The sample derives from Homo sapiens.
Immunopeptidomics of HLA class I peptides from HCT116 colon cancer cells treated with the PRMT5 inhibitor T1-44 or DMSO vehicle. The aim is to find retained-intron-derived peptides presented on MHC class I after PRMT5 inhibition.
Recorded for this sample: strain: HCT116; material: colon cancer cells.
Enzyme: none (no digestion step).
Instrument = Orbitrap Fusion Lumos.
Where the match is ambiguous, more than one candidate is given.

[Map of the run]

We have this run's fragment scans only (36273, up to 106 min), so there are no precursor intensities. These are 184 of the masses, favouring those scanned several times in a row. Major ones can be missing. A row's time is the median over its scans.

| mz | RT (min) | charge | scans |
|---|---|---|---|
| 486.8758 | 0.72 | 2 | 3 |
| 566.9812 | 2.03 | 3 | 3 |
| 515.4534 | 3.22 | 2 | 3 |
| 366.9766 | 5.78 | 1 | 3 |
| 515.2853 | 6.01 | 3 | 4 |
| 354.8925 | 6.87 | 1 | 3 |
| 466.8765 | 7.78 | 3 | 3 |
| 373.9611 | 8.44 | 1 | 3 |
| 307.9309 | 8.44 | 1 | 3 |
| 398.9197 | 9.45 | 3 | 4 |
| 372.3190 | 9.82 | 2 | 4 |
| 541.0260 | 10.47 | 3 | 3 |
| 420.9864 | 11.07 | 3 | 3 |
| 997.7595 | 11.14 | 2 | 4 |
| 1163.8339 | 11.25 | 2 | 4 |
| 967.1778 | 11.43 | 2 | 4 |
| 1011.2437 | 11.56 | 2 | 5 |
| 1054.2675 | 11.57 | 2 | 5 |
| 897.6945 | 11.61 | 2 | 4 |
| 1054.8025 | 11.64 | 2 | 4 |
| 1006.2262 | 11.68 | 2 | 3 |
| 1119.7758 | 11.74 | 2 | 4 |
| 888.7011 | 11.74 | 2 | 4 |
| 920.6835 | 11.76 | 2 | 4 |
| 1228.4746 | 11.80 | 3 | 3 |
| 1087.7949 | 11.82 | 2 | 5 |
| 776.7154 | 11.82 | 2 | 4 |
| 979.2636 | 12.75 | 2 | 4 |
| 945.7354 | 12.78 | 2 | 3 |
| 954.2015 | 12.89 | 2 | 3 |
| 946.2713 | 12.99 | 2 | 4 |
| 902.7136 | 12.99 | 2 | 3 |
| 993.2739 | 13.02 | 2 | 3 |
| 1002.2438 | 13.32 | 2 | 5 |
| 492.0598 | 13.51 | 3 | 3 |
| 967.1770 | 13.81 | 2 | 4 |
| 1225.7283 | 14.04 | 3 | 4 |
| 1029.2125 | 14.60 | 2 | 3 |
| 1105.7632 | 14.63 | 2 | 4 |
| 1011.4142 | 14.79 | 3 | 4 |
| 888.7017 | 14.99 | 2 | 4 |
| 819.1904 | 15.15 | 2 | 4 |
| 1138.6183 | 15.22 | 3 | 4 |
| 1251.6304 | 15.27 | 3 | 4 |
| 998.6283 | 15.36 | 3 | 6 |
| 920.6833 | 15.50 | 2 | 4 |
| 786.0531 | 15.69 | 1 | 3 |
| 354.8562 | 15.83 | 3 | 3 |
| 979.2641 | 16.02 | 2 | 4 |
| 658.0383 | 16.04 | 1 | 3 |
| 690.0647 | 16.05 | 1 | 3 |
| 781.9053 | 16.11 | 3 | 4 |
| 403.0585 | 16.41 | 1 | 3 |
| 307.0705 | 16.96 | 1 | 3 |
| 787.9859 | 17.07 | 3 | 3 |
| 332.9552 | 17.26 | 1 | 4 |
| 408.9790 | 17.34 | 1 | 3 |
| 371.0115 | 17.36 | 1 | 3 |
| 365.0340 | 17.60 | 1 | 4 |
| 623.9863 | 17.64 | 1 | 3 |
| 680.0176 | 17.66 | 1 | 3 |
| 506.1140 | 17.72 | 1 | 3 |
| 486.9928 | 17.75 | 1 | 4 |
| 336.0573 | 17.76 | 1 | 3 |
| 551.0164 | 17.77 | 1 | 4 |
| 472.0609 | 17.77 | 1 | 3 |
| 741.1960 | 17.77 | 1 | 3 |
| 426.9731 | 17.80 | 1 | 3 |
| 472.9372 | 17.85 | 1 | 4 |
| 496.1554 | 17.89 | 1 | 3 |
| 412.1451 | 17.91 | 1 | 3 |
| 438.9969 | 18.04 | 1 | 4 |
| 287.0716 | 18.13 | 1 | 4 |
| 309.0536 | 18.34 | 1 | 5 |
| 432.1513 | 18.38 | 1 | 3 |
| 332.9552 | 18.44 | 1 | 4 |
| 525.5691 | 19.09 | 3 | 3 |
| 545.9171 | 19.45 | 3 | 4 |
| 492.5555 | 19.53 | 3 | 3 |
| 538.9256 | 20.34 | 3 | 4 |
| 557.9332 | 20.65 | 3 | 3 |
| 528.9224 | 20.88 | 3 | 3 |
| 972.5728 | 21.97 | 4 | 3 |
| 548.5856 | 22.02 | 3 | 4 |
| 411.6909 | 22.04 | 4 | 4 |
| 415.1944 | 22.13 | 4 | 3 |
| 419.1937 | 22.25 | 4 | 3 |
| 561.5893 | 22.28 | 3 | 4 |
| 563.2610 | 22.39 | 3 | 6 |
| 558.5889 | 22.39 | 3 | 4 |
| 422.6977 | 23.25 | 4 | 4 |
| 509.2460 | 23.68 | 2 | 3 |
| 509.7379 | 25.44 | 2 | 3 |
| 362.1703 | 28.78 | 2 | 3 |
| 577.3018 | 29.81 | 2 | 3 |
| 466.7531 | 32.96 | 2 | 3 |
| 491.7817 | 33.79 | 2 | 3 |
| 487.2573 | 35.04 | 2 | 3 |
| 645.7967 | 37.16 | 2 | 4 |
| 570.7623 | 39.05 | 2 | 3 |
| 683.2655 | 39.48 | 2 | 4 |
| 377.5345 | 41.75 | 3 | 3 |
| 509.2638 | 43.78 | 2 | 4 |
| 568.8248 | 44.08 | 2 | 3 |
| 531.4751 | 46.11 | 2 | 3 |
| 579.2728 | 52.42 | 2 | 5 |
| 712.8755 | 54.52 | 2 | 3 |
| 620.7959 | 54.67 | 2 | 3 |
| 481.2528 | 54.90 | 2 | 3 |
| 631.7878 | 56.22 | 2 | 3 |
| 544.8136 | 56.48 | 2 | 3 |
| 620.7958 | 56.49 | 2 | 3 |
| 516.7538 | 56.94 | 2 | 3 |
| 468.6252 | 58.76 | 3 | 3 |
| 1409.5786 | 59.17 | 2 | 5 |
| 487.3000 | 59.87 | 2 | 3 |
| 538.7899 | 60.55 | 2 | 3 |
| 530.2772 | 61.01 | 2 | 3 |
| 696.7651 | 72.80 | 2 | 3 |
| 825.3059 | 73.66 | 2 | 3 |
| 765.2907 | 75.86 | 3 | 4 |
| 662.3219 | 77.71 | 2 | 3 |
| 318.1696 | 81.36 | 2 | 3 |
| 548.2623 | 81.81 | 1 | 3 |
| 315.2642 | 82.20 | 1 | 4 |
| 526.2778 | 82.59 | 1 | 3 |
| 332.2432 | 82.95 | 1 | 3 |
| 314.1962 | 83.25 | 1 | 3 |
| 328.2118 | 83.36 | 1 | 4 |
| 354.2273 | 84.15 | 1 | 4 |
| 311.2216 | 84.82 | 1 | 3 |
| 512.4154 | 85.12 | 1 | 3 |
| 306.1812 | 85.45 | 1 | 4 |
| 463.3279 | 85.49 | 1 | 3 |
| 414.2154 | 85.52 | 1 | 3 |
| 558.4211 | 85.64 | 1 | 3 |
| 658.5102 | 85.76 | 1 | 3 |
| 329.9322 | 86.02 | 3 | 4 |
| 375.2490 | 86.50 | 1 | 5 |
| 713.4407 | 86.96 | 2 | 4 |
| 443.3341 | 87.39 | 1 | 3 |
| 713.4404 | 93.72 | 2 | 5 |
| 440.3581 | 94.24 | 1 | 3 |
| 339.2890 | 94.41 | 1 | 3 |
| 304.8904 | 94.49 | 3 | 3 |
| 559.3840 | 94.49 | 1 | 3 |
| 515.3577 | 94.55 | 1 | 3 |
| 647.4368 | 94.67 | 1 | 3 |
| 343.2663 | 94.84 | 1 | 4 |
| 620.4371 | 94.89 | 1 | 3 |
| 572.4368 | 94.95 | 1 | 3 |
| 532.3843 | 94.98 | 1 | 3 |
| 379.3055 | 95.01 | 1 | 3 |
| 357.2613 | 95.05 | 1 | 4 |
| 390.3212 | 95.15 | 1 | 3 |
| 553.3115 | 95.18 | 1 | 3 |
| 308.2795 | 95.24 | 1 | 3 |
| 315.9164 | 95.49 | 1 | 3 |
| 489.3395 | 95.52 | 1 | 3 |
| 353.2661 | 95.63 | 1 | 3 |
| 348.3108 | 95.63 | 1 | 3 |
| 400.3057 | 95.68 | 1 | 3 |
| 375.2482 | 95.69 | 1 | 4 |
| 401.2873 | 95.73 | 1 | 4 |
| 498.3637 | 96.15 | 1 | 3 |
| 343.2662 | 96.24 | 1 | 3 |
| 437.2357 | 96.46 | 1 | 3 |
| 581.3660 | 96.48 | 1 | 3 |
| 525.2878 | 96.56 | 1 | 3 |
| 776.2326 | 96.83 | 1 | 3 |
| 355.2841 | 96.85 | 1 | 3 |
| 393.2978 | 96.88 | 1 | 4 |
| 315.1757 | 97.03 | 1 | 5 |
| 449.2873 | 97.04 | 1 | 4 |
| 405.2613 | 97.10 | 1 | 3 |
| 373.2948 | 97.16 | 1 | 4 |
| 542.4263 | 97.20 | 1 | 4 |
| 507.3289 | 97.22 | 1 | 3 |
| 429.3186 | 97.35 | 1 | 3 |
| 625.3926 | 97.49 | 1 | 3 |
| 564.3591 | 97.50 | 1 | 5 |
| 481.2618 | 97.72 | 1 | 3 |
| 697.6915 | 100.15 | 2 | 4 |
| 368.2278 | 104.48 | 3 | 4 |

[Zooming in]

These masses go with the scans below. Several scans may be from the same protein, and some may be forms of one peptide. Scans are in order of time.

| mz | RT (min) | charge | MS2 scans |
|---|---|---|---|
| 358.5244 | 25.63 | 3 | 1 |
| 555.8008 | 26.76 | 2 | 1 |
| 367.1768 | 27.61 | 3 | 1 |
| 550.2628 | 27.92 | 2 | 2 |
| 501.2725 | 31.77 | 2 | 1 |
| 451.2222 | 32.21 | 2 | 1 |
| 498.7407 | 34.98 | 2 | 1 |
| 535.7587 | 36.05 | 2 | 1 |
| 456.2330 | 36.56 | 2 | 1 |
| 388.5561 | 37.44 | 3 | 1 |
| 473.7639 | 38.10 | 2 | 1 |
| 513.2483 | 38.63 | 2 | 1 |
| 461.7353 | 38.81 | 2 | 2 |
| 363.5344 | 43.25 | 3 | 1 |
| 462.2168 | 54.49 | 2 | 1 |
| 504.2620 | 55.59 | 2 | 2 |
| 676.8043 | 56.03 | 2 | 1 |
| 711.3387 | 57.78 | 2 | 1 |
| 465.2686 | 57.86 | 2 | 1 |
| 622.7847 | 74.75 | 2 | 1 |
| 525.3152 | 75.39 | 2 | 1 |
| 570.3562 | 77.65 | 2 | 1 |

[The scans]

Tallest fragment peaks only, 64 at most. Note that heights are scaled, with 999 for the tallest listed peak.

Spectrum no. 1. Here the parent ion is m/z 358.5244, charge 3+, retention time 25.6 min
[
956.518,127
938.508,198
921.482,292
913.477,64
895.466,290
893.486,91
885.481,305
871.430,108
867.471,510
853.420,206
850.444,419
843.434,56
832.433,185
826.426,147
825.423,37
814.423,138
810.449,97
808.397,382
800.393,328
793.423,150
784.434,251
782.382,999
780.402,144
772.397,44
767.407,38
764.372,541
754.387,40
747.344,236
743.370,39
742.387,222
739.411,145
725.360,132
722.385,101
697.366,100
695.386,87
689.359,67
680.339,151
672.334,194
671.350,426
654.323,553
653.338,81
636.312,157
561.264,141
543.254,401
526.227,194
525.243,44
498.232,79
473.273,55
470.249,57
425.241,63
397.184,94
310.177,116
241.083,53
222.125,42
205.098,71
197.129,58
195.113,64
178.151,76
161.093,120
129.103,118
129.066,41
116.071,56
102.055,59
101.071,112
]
First choice: EEREKQLAA (90%)
From: Ensconsin (MAP7, Q14244)
Assigned peaks:
101.071 → imm. Q
102.055 → a(1)
161.093 → y(2)
241.083 → b(2)-H2O
397.184 → b(3)-H2O
526.227 → b(4)-H2O
654.323 → b(5)-H2O
672.334 → b(5)
772.397 → a(6)
782.382 → b(6)-H2O
800.393 → b(6)
885.481 → a(7)
895.466 → b(7)-H2O
913.477 → b(7)

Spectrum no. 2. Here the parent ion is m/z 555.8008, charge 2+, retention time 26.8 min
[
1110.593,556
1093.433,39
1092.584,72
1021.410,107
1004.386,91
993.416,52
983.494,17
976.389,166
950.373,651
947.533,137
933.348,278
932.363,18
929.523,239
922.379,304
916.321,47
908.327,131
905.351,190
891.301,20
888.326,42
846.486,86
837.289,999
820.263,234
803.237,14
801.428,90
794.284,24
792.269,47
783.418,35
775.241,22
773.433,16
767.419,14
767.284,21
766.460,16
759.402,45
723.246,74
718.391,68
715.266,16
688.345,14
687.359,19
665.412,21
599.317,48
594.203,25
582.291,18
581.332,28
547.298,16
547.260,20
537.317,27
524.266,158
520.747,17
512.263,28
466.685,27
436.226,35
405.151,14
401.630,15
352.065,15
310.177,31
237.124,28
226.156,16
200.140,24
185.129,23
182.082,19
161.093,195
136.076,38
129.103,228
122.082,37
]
First choice: YTKHGTLKY (90%)
From: BOS complex subunit NOMO1 (NOMO1, Q15155) (or a close relative)
Assigned peaks:
136.076 → imm. Y
182.082 → y(1)
237.124 → a(2)
310.177 → y(2)
512.263 → b(4)-H2O
581.332 → y(5)
688.345 → b(6)
718.391 → y(6)
773.433 → a(7)
783.418 → b(7)-H2O
801.428 → b(7)
846.486 → y(7)
929.523 → b(8)
947.533 → y(8)
1110.593 → precursor

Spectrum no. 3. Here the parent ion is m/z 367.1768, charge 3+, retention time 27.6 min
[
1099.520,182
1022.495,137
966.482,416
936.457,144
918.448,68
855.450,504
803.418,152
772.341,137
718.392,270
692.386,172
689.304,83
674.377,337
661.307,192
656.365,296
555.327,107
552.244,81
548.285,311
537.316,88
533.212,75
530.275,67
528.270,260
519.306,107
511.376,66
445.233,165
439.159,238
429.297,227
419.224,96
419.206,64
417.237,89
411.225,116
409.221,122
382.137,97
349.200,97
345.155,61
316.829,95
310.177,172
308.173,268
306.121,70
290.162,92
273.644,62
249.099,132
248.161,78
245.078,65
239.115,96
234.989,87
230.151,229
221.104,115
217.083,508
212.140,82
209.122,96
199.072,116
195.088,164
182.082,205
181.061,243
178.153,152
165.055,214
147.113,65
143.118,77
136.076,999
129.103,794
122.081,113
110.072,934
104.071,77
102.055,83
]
First choice: DEHGLHTKY (99%)
From: E3 ubiquitin ligase TRAF3IP2 (TRAF3IP2, O43734)
Assigned peaks:
102.055 → imm. E
110.072 → imm. H
136.076 → imm. Y
182.082 → y(1)
195.088 → internal HG
212.140 → internal TK-H2O
217.083 → a(2)
221.104 → internal HT-H2O
230.151 → internal TK
239.115 → internal HT
245.078 → b(2)
308.173 → internal HGL
310.177 → y(2)
345.155 → b(6) 2+
382.137 → b(3)
409.221 → internal GLHT
411.225 → y(3)
419.224 → y(7)-H2O 2+
439.159 → b(4)
445.233 → internal HGLH
530.275 → y(4)-H2O
548.285 → y(4)
552.244 → b(5)
661.307 → a(6)
689.304 → b(6)
718.392 → y(6)
772.341 → b(7)-H2O
855.450 → y(7)
918.448 → b(8)
966.482 → y(8)-H2O
1099.520 → precursor

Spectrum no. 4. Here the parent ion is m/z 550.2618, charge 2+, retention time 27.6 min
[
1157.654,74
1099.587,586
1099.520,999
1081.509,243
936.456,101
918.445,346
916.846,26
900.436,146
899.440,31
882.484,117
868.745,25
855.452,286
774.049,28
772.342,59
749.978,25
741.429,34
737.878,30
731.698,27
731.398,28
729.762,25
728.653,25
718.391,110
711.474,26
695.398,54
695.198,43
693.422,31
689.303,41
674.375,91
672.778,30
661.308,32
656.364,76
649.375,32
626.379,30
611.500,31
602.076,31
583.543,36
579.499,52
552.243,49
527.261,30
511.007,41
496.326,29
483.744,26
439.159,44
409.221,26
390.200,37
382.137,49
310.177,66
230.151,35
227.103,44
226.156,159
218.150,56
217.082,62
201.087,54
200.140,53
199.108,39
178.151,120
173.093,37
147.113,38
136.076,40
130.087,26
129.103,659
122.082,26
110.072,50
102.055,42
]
The same neutral mass as scan 3, in a different charge state and at about the same time. Recurring here: that scan's b(3), b(4), b(5), b(6), b(8), y(2), y(6) and y(7).
First choice: DEHGLHTKY (99%)
From: E3 ubiquitin ligase TRAF3IP2 (TRAF3IP2, O43734)
Assigned peaks:
102.055 → imm. E
110.072 → imm. H
136.076 → imm. Y
217.082 → a(2)
310.177 → y(2)
382.137 → b(3)
409.221 → internal GLHT
439.159 → b(4)
483.744 → y(8)-H2O 2+
552.243 → b(5)
661.308 → a(6)
689.303 → b(6)
718.391 → y(6)
772.342 → b(7)-H2O
855.452 → y(7)
900.436 → b(8)-H2O
918.445 → b(8)
1099.520 → precursor

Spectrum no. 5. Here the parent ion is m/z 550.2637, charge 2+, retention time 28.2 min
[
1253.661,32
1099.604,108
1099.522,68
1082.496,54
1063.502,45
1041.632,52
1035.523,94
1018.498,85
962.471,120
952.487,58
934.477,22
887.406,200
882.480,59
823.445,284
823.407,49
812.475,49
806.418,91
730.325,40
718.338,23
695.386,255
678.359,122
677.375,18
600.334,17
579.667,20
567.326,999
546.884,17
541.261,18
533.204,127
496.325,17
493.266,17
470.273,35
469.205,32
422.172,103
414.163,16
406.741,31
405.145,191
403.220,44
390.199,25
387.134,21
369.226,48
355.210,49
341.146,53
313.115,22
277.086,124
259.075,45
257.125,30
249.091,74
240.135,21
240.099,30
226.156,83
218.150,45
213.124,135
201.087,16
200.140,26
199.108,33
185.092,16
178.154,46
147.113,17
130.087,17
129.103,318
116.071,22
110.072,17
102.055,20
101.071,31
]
First choice: M(ox)EQQPTRPP (99%)
From: ELL-associated factor 1 (EAF1, Q96JC9)
Assigned peaks:
101.071 → imm. Q
102.055 → imm. E
116.071 → y(1)
199.108 → internal PT
213.124 → y(2)
249.091 → a(2)
257.125 → internal QQ
259.075 → b(2)-H2O
277.086 → b(2)
341.146 → b(3)-CH4SO
355.210 → internal PTR
369.226 → y(3)
387.134 → b(3)-H2O
403.220 → y(7)-H2O 2+
405.145 → b(3)
469.205 → b(4)-CH4SO
470.273 → y(4)
533.204 → b(4)
541.261 → precursor-H2O 2+
567.326 → y(5)
677.375 → y(6)-H2O
678.359 → y(6)-NH3
695.386 → y(6)
806.418 → y(7)-NH3
823.407 → b(7)-CH4SO
823.445 → y(7)
887.406 → b(7)
934.477 → y(8)-H2O
952.487 → y(8)
1099.522 → precursor

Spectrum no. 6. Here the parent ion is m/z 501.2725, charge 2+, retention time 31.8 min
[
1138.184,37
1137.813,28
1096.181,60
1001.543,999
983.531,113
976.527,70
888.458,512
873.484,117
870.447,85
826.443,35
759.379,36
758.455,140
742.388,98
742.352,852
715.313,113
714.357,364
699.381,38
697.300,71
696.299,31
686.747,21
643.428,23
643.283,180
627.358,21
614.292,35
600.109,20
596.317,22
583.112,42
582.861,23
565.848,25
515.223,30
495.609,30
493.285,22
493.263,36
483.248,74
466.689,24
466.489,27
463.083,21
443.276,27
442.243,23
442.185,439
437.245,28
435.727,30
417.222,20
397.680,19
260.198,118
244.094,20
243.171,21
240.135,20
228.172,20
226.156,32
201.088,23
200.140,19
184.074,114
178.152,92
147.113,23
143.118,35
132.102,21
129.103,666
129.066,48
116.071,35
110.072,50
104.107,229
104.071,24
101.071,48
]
First choice: GADDRQVKI (99%)
From: Coatomer subunit alpha (COPA, P53621)
Assigned peaks:
101.071 → a(2)
129.066 → b(2)
132.102 → y(1)
243.171 → y(2)-NH3
244.094 → b(3)
260.198 → y(2)
435.727 → b(8) 2+
437.245 → y(7) 2+
515.223 → b(5)
643.283 → b(6)
643.428 → y(5)
714.357 → a(7)
742.352 → b(7)
758.455 → y(6)
870.447 → b(8)
873.484 → y(7)
1001.543 → precursor

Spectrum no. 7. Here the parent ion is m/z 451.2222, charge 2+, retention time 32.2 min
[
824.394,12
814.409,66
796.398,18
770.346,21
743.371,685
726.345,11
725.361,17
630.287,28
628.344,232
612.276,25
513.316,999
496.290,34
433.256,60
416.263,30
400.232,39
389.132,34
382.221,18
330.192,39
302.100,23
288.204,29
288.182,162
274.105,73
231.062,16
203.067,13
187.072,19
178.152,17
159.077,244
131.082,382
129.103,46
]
First choice: SADDPQRL (99%)
From: Maestro heat-like repeat-containing protein family member 6 (MROH6, A6NGR9)
Assigned peaks:
131.082 → a(2)
159.077 → b(2)
187.072 → internal AD
203.067 → internal DD-CO
231.062 → internal DD
274.105 → b(3)
288.204 → y(2)
302.100 → internal ADD
382.221 → internal PQR
389.132 → b(4)
416.263 → y(3)
496.290 → y(4)-NH3
513.316 → y(4)
628.344 → y(5)
725.361 → y(6)-H2O
726.345 → y(6)-NH3
743.371 → y(6)
770.346 → b(7)
796.398 → y(7)-H2O
814.409 → y(7)

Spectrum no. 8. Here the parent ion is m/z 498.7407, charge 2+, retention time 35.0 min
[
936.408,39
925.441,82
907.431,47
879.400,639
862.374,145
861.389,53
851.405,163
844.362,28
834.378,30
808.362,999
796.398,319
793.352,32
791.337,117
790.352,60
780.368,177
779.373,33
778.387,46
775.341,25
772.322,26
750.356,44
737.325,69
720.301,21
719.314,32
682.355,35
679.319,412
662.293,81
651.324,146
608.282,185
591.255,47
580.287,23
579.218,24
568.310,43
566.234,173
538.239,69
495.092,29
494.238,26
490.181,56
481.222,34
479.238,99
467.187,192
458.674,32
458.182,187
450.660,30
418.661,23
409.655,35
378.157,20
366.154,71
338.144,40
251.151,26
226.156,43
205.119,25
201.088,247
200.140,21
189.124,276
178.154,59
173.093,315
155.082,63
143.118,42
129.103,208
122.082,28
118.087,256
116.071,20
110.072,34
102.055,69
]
First choice: AENNHLEAV (99%)
From: Histone-lysine N-methyltransferase EHMT1 (EHMT1, Q9H9B1)
Assigned peaks:
102.055 → imm. E
110.072 → imm. H
118.087 → y(1)
173.093 → a(2)
189.124 → y(2)
201.088 → b(2)
251.151 → internal HL
366.154 → internal NNH
479.238 → internal NNHL
494.238 → internal NHLE
538.239 → a(5)
566.234 → b(5)
568.310 → y(5)
651.324 → a(6)
662.293 → b(6)-NH3
679.319 → b(6)
682.355 → y(6)
778.387 → y(7)-H2O
779.373 → y(7)-NH3
780.368 → a(7)
790.352 → b(7)-H2O
791.337 → b(7)-NH3
796.398 → y(7)
808.362 → b(7)
851.405 → a(8)
861.389 → b(8)-H2O
862.374 → b(8)-NH3
879.400 → b(8)
907.431 → y(8)-H2O
925.441 → y(8)

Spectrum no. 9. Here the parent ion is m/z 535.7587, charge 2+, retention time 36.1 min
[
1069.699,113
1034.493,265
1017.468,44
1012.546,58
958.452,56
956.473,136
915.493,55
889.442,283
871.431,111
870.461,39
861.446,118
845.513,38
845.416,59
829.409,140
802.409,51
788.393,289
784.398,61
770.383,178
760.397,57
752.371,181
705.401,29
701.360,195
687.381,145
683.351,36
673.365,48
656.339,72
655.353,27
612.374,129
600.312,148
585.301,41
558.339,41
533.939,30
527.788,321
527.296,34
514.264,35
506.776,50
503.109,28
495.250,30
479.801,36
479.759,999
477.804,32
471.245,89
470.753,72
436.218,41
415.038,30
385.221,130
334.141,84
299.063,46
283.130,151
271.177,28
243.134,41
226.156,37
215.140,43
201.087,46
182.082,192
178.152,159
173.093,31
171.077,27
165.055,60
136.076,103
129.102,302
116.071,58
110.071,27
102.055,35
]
First choice: RLDTNTSTY (99%)
From: Dihydropyrimidinase-related protein 5 (DPYSL5, Q9BPU6)
Assigned peaks:
136.076 → imm. Y
182.082 → y(1)
283.130 → y(2)
385.221 → b(3)
436.218 → b(8)-H2O 2+
600.312 → b(5)
673.365 → a(6)
683.351 → b(6)-H2O
701.360 → b(6)
760.397 → a(7)
770.383 → b(7)-H2O
788.393 → b(7)
861.446 → a(8)
871.431 → b(8)-H2O
889.442 → b(8)
Probably co-isolated: RLDEAAQRL/2 at m/z 536.30, with b(4) 514.264, y(5) 558.339, b(5) 585.301, b(6) 656.339, y(6) 687.381, b(7) 784.398, y(7) 802.409, y(8) 915.493

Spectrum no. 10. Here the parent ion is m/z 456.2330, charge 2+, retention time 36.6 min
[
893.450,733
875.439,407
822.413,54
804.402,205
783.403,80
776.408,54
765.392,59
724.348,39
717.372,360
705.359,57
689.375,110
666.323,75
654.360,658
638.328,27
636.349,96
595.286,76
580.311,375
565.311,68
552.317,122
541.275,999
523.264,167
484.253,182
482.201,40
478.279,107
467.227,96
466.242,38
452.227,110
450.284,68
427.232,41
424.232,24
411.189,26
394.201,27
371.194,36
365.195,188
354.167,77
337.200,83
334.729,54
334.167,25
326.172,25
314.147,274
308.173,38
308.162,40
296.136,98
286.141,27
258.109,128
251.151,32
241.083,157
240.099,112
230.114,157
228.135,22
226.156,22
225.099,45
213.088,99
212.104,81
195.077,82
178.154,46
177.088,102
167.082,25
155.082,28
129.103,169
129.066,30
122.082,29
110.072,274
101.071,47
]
First choice: QELGGLHSA (99%)
From: Integrator complex subunit 2 (INTS2, Q9H0H0)
Assigned peaks:
101.071 → a(1)
110.072 → imm. H
177.088 → y(2)
225.099 → internal HS
228.135 → internal LGG
230.114 → a(2)
240.099 → b(2)-H2O
241.083 → b(2)-NH3
251.151 → internal LH
258.109 → b(2)
296.136 → y(3)-H2O
308.173 → internal GLH
314.147 → y(3)
354.167 → b(3)-NH3
365.195 → internal GGLH
371.194 → b(3)
411.189 → b(4)-NH3
427.232 → y(4)
466.242 → y(5)-H2O
467.227 → b(5)-H2O
484.253 → y(5)
523.264 → y(6)-H2O
541.275 → y(6)
580.311 → b(6)-H2O
636.349 → y(7)-H2O
654.360 → y(7)
717.372 → b(7)-H2O
765.392 → y(8)-H2O
783.403 → y(8)
804.402 → b(8)-H2O
822.413 → b(8)

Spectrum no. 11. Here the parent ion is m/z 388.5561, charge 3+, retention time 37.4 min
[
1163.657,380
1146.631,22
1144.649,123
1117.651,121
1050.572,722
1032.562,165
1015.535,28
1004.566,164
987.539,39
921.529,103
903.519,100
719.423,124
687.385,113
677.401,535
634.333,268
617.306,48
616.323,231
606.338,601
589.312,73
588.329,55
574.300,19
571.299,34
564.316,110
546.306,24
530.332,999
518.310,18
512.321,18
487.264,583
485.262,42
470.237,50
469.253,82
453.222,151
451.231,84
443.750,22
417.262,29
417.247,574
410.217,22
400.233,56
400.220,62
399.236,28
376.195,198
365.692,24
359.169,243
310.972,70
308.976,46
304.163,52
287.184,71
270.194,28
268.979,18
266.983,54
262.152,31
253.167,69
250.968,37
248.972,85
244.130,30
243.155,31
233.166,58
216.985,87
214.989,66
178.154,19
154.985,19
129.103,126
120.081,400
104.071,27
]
First choice: SRDKFIREL (99%)
From: Unconventional myosin-VI (MYO6, Q9UM54)
Assigned peaks:
120.081 → imm. F
244.130 → internal DK
270.194 → internal IR
359.169 → b(3)
399.236 → y(3)-H2O
400.220 → y(3)-NH3
400.233 → internal RDK
417.247 → y(3)
417.262 → internal FIR
443.750 → b(7)-NH3 2+
469.253 → b(4)-H2O
470.237 → b(4)-NH3
487.264 → b(4)
512.321 → y(4)-H2O
530.332 → y(4)
546.306 → internal FIRE
606.338 → a(5)
616.323 → b(5)-H2O
617.306 → b(5)-NH3
634.333 → b(5)
677.401 → y(5)
903.519 → b(7)
1004.566 → a(8)
1015.535 → b(8)-NH3
1032.562 → b(8)
1163.657 → precursor

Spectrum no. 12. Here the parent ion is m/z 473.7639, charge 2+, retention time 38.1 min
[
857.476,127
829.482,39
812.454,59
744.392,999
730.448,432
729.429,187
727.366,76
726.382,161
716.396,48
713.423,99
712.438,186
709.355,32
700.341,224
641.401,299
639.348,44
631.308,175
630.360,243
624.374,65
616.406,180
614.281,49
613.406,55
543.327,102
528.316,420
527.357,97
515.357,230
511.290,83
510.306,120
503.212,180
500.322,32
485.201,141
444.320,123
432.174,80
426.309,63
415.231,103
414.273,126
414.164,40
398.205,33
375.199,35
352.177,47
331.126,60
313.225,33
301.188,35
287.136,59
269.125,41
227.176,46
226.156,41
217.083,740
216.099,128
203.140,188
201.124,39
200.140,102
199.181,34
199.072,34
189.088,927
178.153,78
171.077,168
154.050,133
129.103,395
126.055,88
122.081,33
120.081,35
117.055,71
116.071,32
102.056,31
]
First choice: SENTAKILA (99%)
From: Aldehyde dehydrogenase family 3 member A2 (ALDH3A2, P51648)
Assigned peaks:
102.056 → imm. E
189.088 → a(2)
199.072 → b(2)-H2O
199.181 → internal IL-CO
200.140 → internal AK
203.140 → y(2)
216.099 → internal NT
217.083 → b(2)
227.176 → internal IL
269.125 → internal NTA-H2O
287.136 → internal NTA
301.188 → internal TAK
313.225 → internal AKI
331.126 → b(3)
414.164 → b(4)-H2O
414.273 → internal TAKI
415.231 → internal NTAK
426.309 → y(4)-H2O
432.174 → b(4)
444.320 → y(4)
485.201 → b(5)-H2O
503.212 → b(5)
515.357 → y(5)
614.281 → b(6)-NH3
616.406 → y(6)
631.308 → b(6)
712.438 → y(7)-H2O
713.423 → y(7)-NH3
716.396 → a(7)
726.382 → b(7)-H2O
727.366 → b(7)-NH3
730.448 → y(7)
744.392 → b(7)
829.482 → a(8)
857.476 → b(8)

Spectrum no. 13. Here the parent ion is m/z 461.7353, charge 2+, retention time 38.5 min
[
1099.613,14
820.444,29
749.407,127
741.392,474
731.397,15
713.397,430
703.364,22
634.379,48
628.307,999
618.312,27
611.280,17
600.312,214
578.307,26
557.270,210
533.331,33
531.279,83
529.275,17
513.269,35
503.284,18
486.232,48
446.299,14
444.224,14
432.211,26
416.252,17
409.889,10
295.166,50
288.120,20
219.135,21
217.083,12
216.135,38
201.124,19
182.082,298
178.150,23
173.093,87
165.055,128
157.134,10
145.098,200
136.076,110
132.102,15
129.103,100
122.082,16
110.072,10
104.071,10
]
First choice: REAEAAIY (98%)
From: Pyruvate kinase PKM (PKM, P14618)
Assigned peaks:
136.076 → imm. Y
182.082 → y(1)
295.166 → y(2)
486.232 → b(4)
529.275 → a(5)
557.270 → b(5)
600.312 → a(6)
611.280 → b(6)-NH3
628.307 → b(6)
713.397 → a(7)
741.392 → b(7)

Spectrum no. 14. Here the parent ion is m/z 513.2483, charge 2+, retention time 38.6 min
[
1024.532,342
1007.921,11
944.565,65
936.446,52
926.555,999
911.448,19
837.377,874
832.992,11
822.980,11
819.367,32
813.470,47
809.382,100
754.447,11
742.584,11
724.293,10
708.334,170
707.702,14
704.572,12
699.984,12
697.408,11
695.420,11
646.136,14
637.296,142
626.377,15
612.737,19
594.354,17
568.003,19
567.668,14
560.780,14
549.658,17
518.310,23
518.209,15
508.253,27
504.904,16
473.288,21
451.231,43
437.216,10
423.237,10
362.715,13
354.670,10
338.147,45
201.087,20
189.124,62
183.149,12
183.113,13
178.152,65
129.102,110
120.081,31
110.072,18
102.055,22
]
First choice: AEHLGEAEVA (99%)
From: Mannosyl-oligosaccharide glucosidase (MOGS, Q13724)
Assigned peaks:
102.055 → imm. E
110.072 → imm. H
189.124 → y(2)
201.087 → b(2)
338.147 → b(3)
354.670 → b(7) 2+
423.237 → a(4)
437.216 → internal EHLG
451.231 → b(4)
508.253 → b(5)
637.296 → b(6)
708.334 → b(7)
809.382 → a(8)
819.367 → b(8)-H2O
837.377 → b(8)
936.446 → b(9)

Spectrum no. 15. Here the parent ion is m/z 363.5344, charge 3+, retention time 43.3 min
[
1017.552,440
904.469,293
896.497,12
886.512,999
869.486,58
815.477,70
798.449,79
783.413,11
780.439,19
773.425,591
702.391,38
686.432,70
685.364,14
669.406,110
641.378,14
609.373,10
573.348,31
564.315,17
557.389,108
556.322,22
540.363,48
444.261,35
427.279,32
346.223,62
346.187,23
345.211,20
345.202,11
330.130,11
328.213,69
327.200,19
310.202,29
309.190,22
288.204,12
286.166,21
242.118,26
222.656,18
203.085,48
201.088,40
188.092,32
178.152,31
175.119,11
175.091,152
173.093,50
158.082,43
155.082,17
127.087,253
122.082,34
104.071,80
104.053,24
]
First choice: AMAEEIRRL (99%)
From: Mitofusin-2 (MFN2, O95140)
Assigned peaks:
104.053 → imm. M
173.093 → internal AE-CO
175.091 → a(2)
201.088 → internal AE
203.085 → b(2)
222.656 → y(3) 2+
288.204 → y(2)
330.130 → internal AEE
427.279 → y(3)-NH3
540.363 → y(4)-NH3
557.389 → y(4)
669.406 → y(5)-NH3
686.432 → y(5)
798.449 → y(6)-NH3
815.477 → y(6)
869.486 → y(7)-NH3
886.512 → y(7)
1017.552 → y(8)

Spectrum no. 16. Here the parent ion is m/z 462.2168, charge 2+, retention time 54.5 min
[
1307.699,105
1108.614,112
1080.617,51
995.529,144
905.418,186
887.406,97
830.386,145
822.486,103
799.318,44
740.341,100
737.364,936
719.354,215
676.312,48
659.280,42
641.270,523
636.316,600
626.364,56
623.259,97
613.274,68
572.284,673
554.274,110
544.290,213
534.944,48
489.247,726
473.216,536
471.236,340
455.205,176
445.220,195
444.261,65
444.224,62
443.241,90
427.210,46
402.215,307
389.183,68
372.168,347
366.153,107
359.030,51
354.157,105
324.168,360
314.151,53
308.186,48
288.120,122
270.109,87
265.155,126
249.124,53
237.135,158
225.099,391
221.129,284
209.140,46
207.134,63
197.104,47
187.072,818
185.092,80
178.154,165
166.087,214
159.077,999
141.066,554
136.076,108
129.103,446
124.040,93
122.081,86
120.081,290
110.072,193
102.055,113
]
First choice: GETFSHVF (99%)
From: DNA polymerase alpha catalytic subunit (POLA1, P09884)
Assigned peaks:
102.055 → imm. E
110.072 → imm. H
120.081 → imm. F
159.077 → a(2)
166.087 → y(1)
187.072 → b(2)
197.104 → internal SH-CO
209.140 → internal HV-CO
221.129 → internal TF-CO
225.099 → internal SH
237.135 → internal HV
249.124 → internal TF
265.155 → y(2)
270.109 → b(3)-H2O
288.120 → b(3)
324.168 → internal SHV
354.157 → internal FSH-H2O
372.168 → internal FSH
402.215 → y(3)
471.236 → y(4)-H2O
473.216 → internal TFSH
489.247 → y(4)
636.316 → y(5)
641.270 → b(6)-H2O
659.280 → b(6)
719.354 → y(6)-H2O
737.364 → y(6)
740.341 → b(7)-H2O

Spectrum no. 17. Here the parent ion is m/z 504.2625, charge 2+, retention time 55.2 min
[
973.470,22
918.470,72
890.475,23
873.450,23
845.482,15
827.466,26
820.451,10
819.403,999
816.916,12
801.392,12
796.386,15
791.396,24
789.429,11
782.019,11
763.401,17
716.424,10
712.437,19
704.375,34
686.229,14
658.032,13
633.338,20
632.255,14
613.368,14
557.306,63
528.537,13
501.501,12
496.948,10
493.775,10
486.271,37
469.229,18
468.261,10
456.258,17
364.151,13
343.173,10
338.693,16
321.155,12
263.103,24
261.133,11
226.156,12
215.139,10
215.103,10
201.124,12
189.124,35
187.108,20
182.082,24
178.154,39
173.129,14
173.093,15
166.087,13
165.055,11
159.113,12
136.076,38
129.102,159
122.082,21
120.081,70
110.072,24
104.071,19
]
First choice: GERITFDVA (99%)
From: BOS complex subunit NOMO1 (NOMO1, Q15155) (or a close relative)
Assigned peaks:
120.081 → imm. F
187.108 → internal DV-CO
189.124 → y(2)
215.103 → internal DV
215.139 → internal IT
263.103 → internal FD
343.173 → b(3)
364.151 → internal TFD
456.258 → b(4)
557.306 → b(5)
704.375 → b(6)
801.392 → b(7)-H2O
819.403 → b(7)
890.475 → a(8)
918.470 → b(8)

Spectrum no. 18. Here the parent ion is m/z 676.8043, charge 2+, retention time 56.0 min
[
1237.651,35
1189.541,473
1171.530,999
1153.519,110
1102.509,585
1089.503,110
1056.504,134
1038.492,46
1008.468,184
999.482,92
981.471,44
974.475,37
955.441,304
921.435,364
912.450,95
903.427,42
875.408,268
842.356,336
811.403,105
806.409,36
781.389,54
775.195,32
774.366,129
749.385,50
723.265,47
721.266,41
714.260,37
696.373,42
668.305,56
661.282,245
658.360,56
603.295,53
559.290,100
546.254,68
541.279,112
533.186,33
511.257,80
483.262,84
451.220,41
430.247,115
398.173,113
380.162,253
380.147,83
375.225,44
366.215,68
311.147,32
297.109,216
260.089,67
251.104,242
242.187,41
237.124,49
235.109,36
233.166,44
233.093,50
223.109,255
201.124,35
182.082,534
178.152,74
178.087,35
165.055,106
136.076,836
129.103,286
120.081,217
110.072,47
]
First choice: YSFIKGDTSGDY (99%)
From: Annexin A4 (ANXA4, P09525)
Assigned peaks:
120.081 → imm. F
136.076 → imm. Y
182.082 → y(1)
223.109 → a(2)
233.093 → b(2)-H2O
235.109 → internal SF
242.187 → internal IK
251.104 → b(2)
260.089 → internal SGD
297.109 → y(2)
380.162 → b(3)-H2O
398.173 → b(3)
483.262 → a(4)
511.257 → b(4)
696.373 → b(6)
714.260 → y(7)
811.403 → b(7)
842.356 → y(8)
912.450 → b(8)
955.441 → y(9)
981.471 → b(9)-H2O
999.482 → b(9)
1038.492 → b(10)-H2O
1056.504 → b(10)
1102.509 → y(10)
1153.519 → b(11)-H2O
1171.530 → b(11)
1189.541 → y(11)

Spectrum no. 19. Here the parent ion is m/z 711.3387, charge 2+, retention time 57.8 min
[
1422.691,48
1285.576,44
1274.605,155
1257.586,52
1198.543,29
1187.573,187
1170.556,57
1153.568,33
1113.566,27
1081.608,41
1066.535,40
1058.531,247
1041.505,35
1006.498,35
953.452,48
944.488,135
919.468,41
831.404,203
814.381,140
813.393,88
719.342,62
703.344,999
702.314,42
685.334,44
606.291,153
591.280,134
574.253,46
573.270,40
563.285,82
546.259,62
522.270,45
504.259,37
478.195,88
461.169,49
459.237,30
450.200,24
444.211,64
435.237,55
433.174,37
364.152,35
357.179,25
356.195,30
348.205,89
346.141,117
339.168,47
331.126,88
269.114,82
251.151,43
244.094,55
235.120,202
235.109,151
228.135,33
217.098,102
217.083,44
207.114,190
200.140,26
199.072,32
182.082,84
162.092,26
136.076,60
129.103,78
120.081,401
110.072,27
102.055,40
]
First choice: FSENLQPHISSY (99%)
From: Importin-4 (IPO4, Q8TEX9)
Assigned peaks:
102.055 → imm. E
110.072 → imm. H
120.081 → imm. F
136.076 → imm. Y
182.082 → y(1)
199.072 → internal SE-H2O
200.140 → internal NL-CO
207.114 → a(2)
217.083 → internal SE
217.098 → b(2)-H2O
228.135 → internal NL
235.109 → b(2)
235.120 → internal PH
244.094 → internal EN
251.151 → internal HI
269.114 → y(2)
331.126 → internal SEN
339.168 → internal ENL-H2O
346.141 → b(3)-H2O
348.205 → internal PHI
356.195 → internal NLQ
357.179 → internal ENL
364.152 → b(3)
435.237 → internal PHIS
444.211 → internal SENL
450.200 → a(4)
461.169 → b(4)-NH3
478.195 → b(4)
522.270 → internal PHISS
563.285 → a(5)
573.270 → b(5)-H2O
574.253 → b(5)-NH3
591.280 → b(5)
606.291 → y(5)
685.334 → y(6)-H2O
702.314 → b(6)-NH3
703.344 → y(6)
719.342 → b(6)
813.393 → y(7)-H2O
814.381 → y(7)-NH3
831.404 → y(7)
944.488 → y(8)
953.452 → b(8)
1041.505 → y(9)-NH3
1058.531 → y(9)
1066.535 → b(9)
1153.568 → b(10)
1170.556 → y(10)-NH3
1187.573 → y(10)
1257.586 → y(11)-NH3
1274.605 → y(11)

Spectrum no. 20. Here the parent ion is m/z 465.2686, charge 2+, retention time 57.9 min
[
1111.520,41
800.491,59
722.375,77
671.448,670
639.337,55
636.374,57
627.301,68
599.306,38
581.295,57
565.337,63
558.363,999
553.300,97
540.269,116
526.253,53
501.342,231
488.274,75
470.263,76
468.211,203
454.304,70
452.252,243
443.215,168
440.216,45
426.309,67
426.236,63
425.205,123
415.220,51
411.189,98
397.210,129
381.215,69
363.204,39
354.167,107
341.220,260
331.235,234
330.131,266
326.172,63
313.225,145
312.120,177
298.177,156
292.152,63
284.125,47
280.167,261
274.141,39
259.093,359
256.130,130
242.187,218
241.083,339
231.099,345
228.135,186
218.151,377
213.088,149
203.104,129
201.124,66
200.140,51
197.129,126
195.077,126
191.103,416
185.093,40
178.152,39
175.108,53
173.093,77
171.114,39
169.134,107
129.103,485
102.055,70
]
First choice: EELGGILKA (99%)
From: Importin-5 (IPO5, O00410) (or a close relative)
Assigned peaks:
102.055 → a(1)
171.114 → internal LG
200.140 → y(2)-H2O
201.124 → y(2)-NH3
218.151 → y(2)
228.135 → internal LGG
231.099 → a(2)
241.083 → b(2)-H2O
242.187 → internal LK
259.093 → b(2)
313.225 → y(3)-H2O
331.235 → y(3)
341.220 → internal LGGI
354.167 → b(3)-H2O
411.189 → b(4)-H2O
426.309 → y(4)-H2O
468.211 → b(5)-H2O
501.342 → y(5)
558.363 → y(6)
581.295 → b(6)-H2O
599.306 → b(6)
671.448 → y(7)
800.491 → y(8)
Probably co-isolated: EEALPVTTA/2 at m/z 465.74, with y(2) 191.103, y(3) 292.152, b(3) 330.131, b(4) 443.215, y(5) 488.274, b(5) 540.269, b(6) 639.337

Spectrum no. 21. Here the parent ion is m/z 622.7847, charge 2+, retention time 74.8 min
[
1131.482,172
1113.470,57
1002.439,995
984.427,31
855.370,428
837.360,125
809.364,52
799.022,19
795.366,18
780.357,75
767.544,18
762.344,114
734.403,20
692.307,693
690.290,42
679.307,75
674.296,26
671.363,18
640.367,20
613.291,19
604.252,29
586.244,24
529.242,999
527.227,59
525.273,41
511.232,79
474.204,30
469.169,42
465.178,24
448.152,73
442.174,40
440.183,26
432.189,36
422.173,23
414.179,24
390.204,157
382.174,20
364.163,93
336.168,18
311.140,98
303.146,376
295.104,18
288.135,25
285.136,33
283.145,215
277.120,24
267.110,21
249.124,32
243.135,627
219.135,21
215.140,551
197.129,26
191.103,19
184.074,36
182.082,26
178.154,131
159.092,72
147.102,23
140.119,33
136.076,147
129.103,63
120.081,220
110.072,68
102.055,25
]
First choice: LEFYYPEHF (99%)
From: Caspase recruitment domain-containing protein 10 (CARD10, Q9BWT7)
Assigned peaks:
102.055 → imm. E
110.072 → imm. H
120.081 → imm. F
136.076 → imm. Y
215.140 → a(2)
243.135 → b(2)
249.124 → internal EF-CO
267.110 → internal EH
277.120 → internal EF
283.145 → internal FY-CO
285.136 → y(2)-H2O
303.146 → y(2)
311.140 → internal FY
364.163 → internal PEH
390.204 → b(3)
414.179 → y(3)-H2O
422.173 → internal EFY-H2O
432.189 → y(3)
440.183 → internal EFY
474.204 → internal FYY
511.232 → y(4)-H2O
527.227 → internal YPEH
529.242 → y(4)
674.296 → y(5)-H2O
692.307 → y(5)
837.360 → y(6)-H2O
855.370 → y(6)
984.427 → y(7)-H2O
1002.439 → y(7)
1113.470 → y(8)-H2O
1131.482 → y(8)

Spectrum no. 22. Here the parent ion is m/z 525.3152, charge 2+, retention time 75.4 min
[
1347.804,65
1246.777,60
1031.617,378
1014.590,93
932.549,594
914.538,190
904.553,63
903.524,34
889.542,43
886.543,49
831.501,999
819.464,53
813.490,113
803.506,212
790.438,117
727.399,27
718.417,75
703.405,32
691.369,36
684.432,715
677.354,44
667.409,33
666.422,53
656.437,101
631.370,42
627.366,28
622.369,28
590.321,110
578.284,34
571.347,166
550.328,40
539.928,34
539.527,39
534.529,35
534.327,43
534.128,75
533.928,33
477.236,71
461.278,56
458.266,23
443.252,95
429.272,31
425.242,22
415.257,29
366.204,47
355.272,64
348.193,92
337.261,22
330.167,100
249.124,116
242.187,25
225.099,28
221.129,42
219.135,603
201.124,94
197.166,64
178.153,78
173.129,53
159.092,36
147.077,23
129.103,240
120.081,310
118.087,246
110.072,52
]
First choice: KILSELFTV (99%)
From: G2/M phase-specific E3 ubiquitin-protein ligase (G2E3, Q7L622)
Assigned peaks:
118.087 → y(1)
120.081 → imm. F
201.124 → y(2)-H2O
219.135 → y(2)
221.129 → internal FT-CO
242.187 → b(2)
249.124 → internal FT
330.167 → internal LSE
337.261 → b(3)-H2O
348.193 → y(3)-H2O
355.272 → b(3)
366.204 → y(3)
443.252 → internal ILSE
458.266 → b(8)-NH3 2+
461.278 → y(4)-H2O
477.236 → internal SELF
571.347 → b(5)
590.321 → y(5)-H2O
656.437 → a(6)
666.422 → b(6)-H2O
667.409 → b(6)-NH3
677.354 → y(6)-H2O
684.432 → b(6)
790.438 → y(7)-H2O
803.506 → a(7)
813.490 → b(7)-H2O
831.501 → b(7)
903.524 → y(8)-H2O
904.553 → a(8)
914.538 → b(8)-H2O
932.549 → b(8)

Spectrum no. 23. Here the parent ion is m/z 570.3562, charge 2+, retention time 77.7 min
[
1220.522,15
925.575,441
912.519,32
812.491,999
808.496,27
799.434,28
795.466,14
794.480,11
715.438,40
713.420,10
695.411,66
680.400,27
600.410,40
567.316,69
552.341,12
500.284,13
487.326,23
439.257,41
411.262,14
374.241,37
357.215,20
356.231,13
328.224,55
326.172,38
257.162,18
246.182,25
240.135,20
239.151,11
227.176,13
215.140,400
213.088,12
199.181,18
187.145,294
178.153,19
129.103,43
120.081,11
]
First choice: TLLPDLIQKV (99%)
From: Puromycin-sensitive aminopeptidase (NPEPPS, P55786)
Assigned peaks:
187.145 → a(2)
199.181 → internal LL-CO
213.088 → internal PD
215.140 → b(2)
227.176 → internal LL
246.182 → y(2)
257.162 → internal QK
326.172 → internal LPD
328.224 → b(3)
356.231 → y(3)-H2O
357.215 → y(3)-NH3
374.241 → y(3)
439.257 → internal LLPD
487.326 → y(4)
567.316 → internal PDLIQ
600.410 → y(5)
695.411 → internal PDLIQK
715.438 → y(6)
794.480 → y(7)-H2O
795.466 → y(7)-NH3
812.491 → y(7)
925.575 → y(8)

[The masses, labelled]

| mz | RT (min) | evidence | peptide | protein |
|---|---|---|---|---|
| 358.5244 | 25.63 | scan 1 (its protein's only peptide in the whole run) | EEREKQLAA | MAP7 (rests on one peptide) |
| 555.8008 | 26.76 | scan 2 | YTKHGTLKY | NOMO1 (or a close relative) |
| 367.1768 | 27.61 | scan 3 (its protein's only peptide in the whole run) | DEHGLHTKY | TRAF3IP2 (rests on one peptide) |
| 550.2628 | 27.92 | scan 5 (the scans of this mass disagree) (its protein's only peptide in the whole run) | M(ox)EQQPTRPP | EAF1 (rests on one peptide) |
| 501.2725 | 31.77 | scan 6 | GADDRQVKI | COPA |
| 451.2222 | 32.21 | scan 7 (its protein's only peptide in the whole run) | SADDPQRL | MROH6 (rests on one peptide) |
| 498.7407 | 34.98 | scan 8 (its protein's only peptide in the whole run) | AENNHLEAV | EHMT1 (rests on one peptide) |
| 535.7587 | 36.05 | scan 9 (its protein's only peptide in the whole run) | RLDTNTSTY | DPYSL5 (rests on one peptide) |
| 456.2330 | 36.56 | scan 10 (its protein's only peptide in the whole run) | QELGGLHSA | INTS2 (rests on one peptide) |
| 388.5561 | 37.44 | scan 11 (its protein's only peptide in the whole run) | SRDKFIREL | MYO6 (rests on one peptide) |
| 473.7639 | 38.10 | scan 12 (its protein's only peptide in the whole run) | SENTAKILA | ALDH3A2 (rests on one peptide) |
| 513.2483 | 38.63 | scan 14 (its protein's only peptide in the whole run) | AEHLGEAEVA | MOGS (rests on one peptide) |
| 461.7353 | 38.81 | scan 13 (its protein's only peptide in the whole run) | REAEAAIY | PKM (rests on one peptide) |
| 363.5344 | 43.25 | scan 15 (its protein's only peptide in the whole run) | AMAEEIRRL | MFN2 (rests on one peptide) |
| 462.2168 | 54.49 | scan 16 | GETFSHVF | POLA1 |
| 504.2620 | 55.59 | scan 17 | GERITFDVA | NOMO1 (or a close relative) |
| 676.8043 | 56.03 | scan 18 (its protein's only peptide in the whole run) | YSFIKGDTSGDY | ANXA4 (rests on one peptide) |
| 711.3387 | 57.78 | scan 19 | FSENLQPHISSY | IPO4 |
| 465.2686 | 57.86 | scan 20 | EELGGILKA | IPO5 (or a close relative) |
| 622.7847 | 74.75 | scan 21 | LEFYYPEHF | CARD10 |
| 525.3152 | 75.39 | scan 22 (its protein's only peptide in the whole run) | KILSELFTV | G2E3 (rests on one peptide) |
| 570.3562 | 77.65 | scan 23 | TLLPDLIQKV | NPEPPS |

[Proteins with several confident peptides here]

- Scans 2 and 17: 2 peptides of BOS complex subunit NOMO1 (NOMO1, Q15155). These scans cover residues 59-67 and 297-305 of its 1222 residues. Each could also come from a close relative.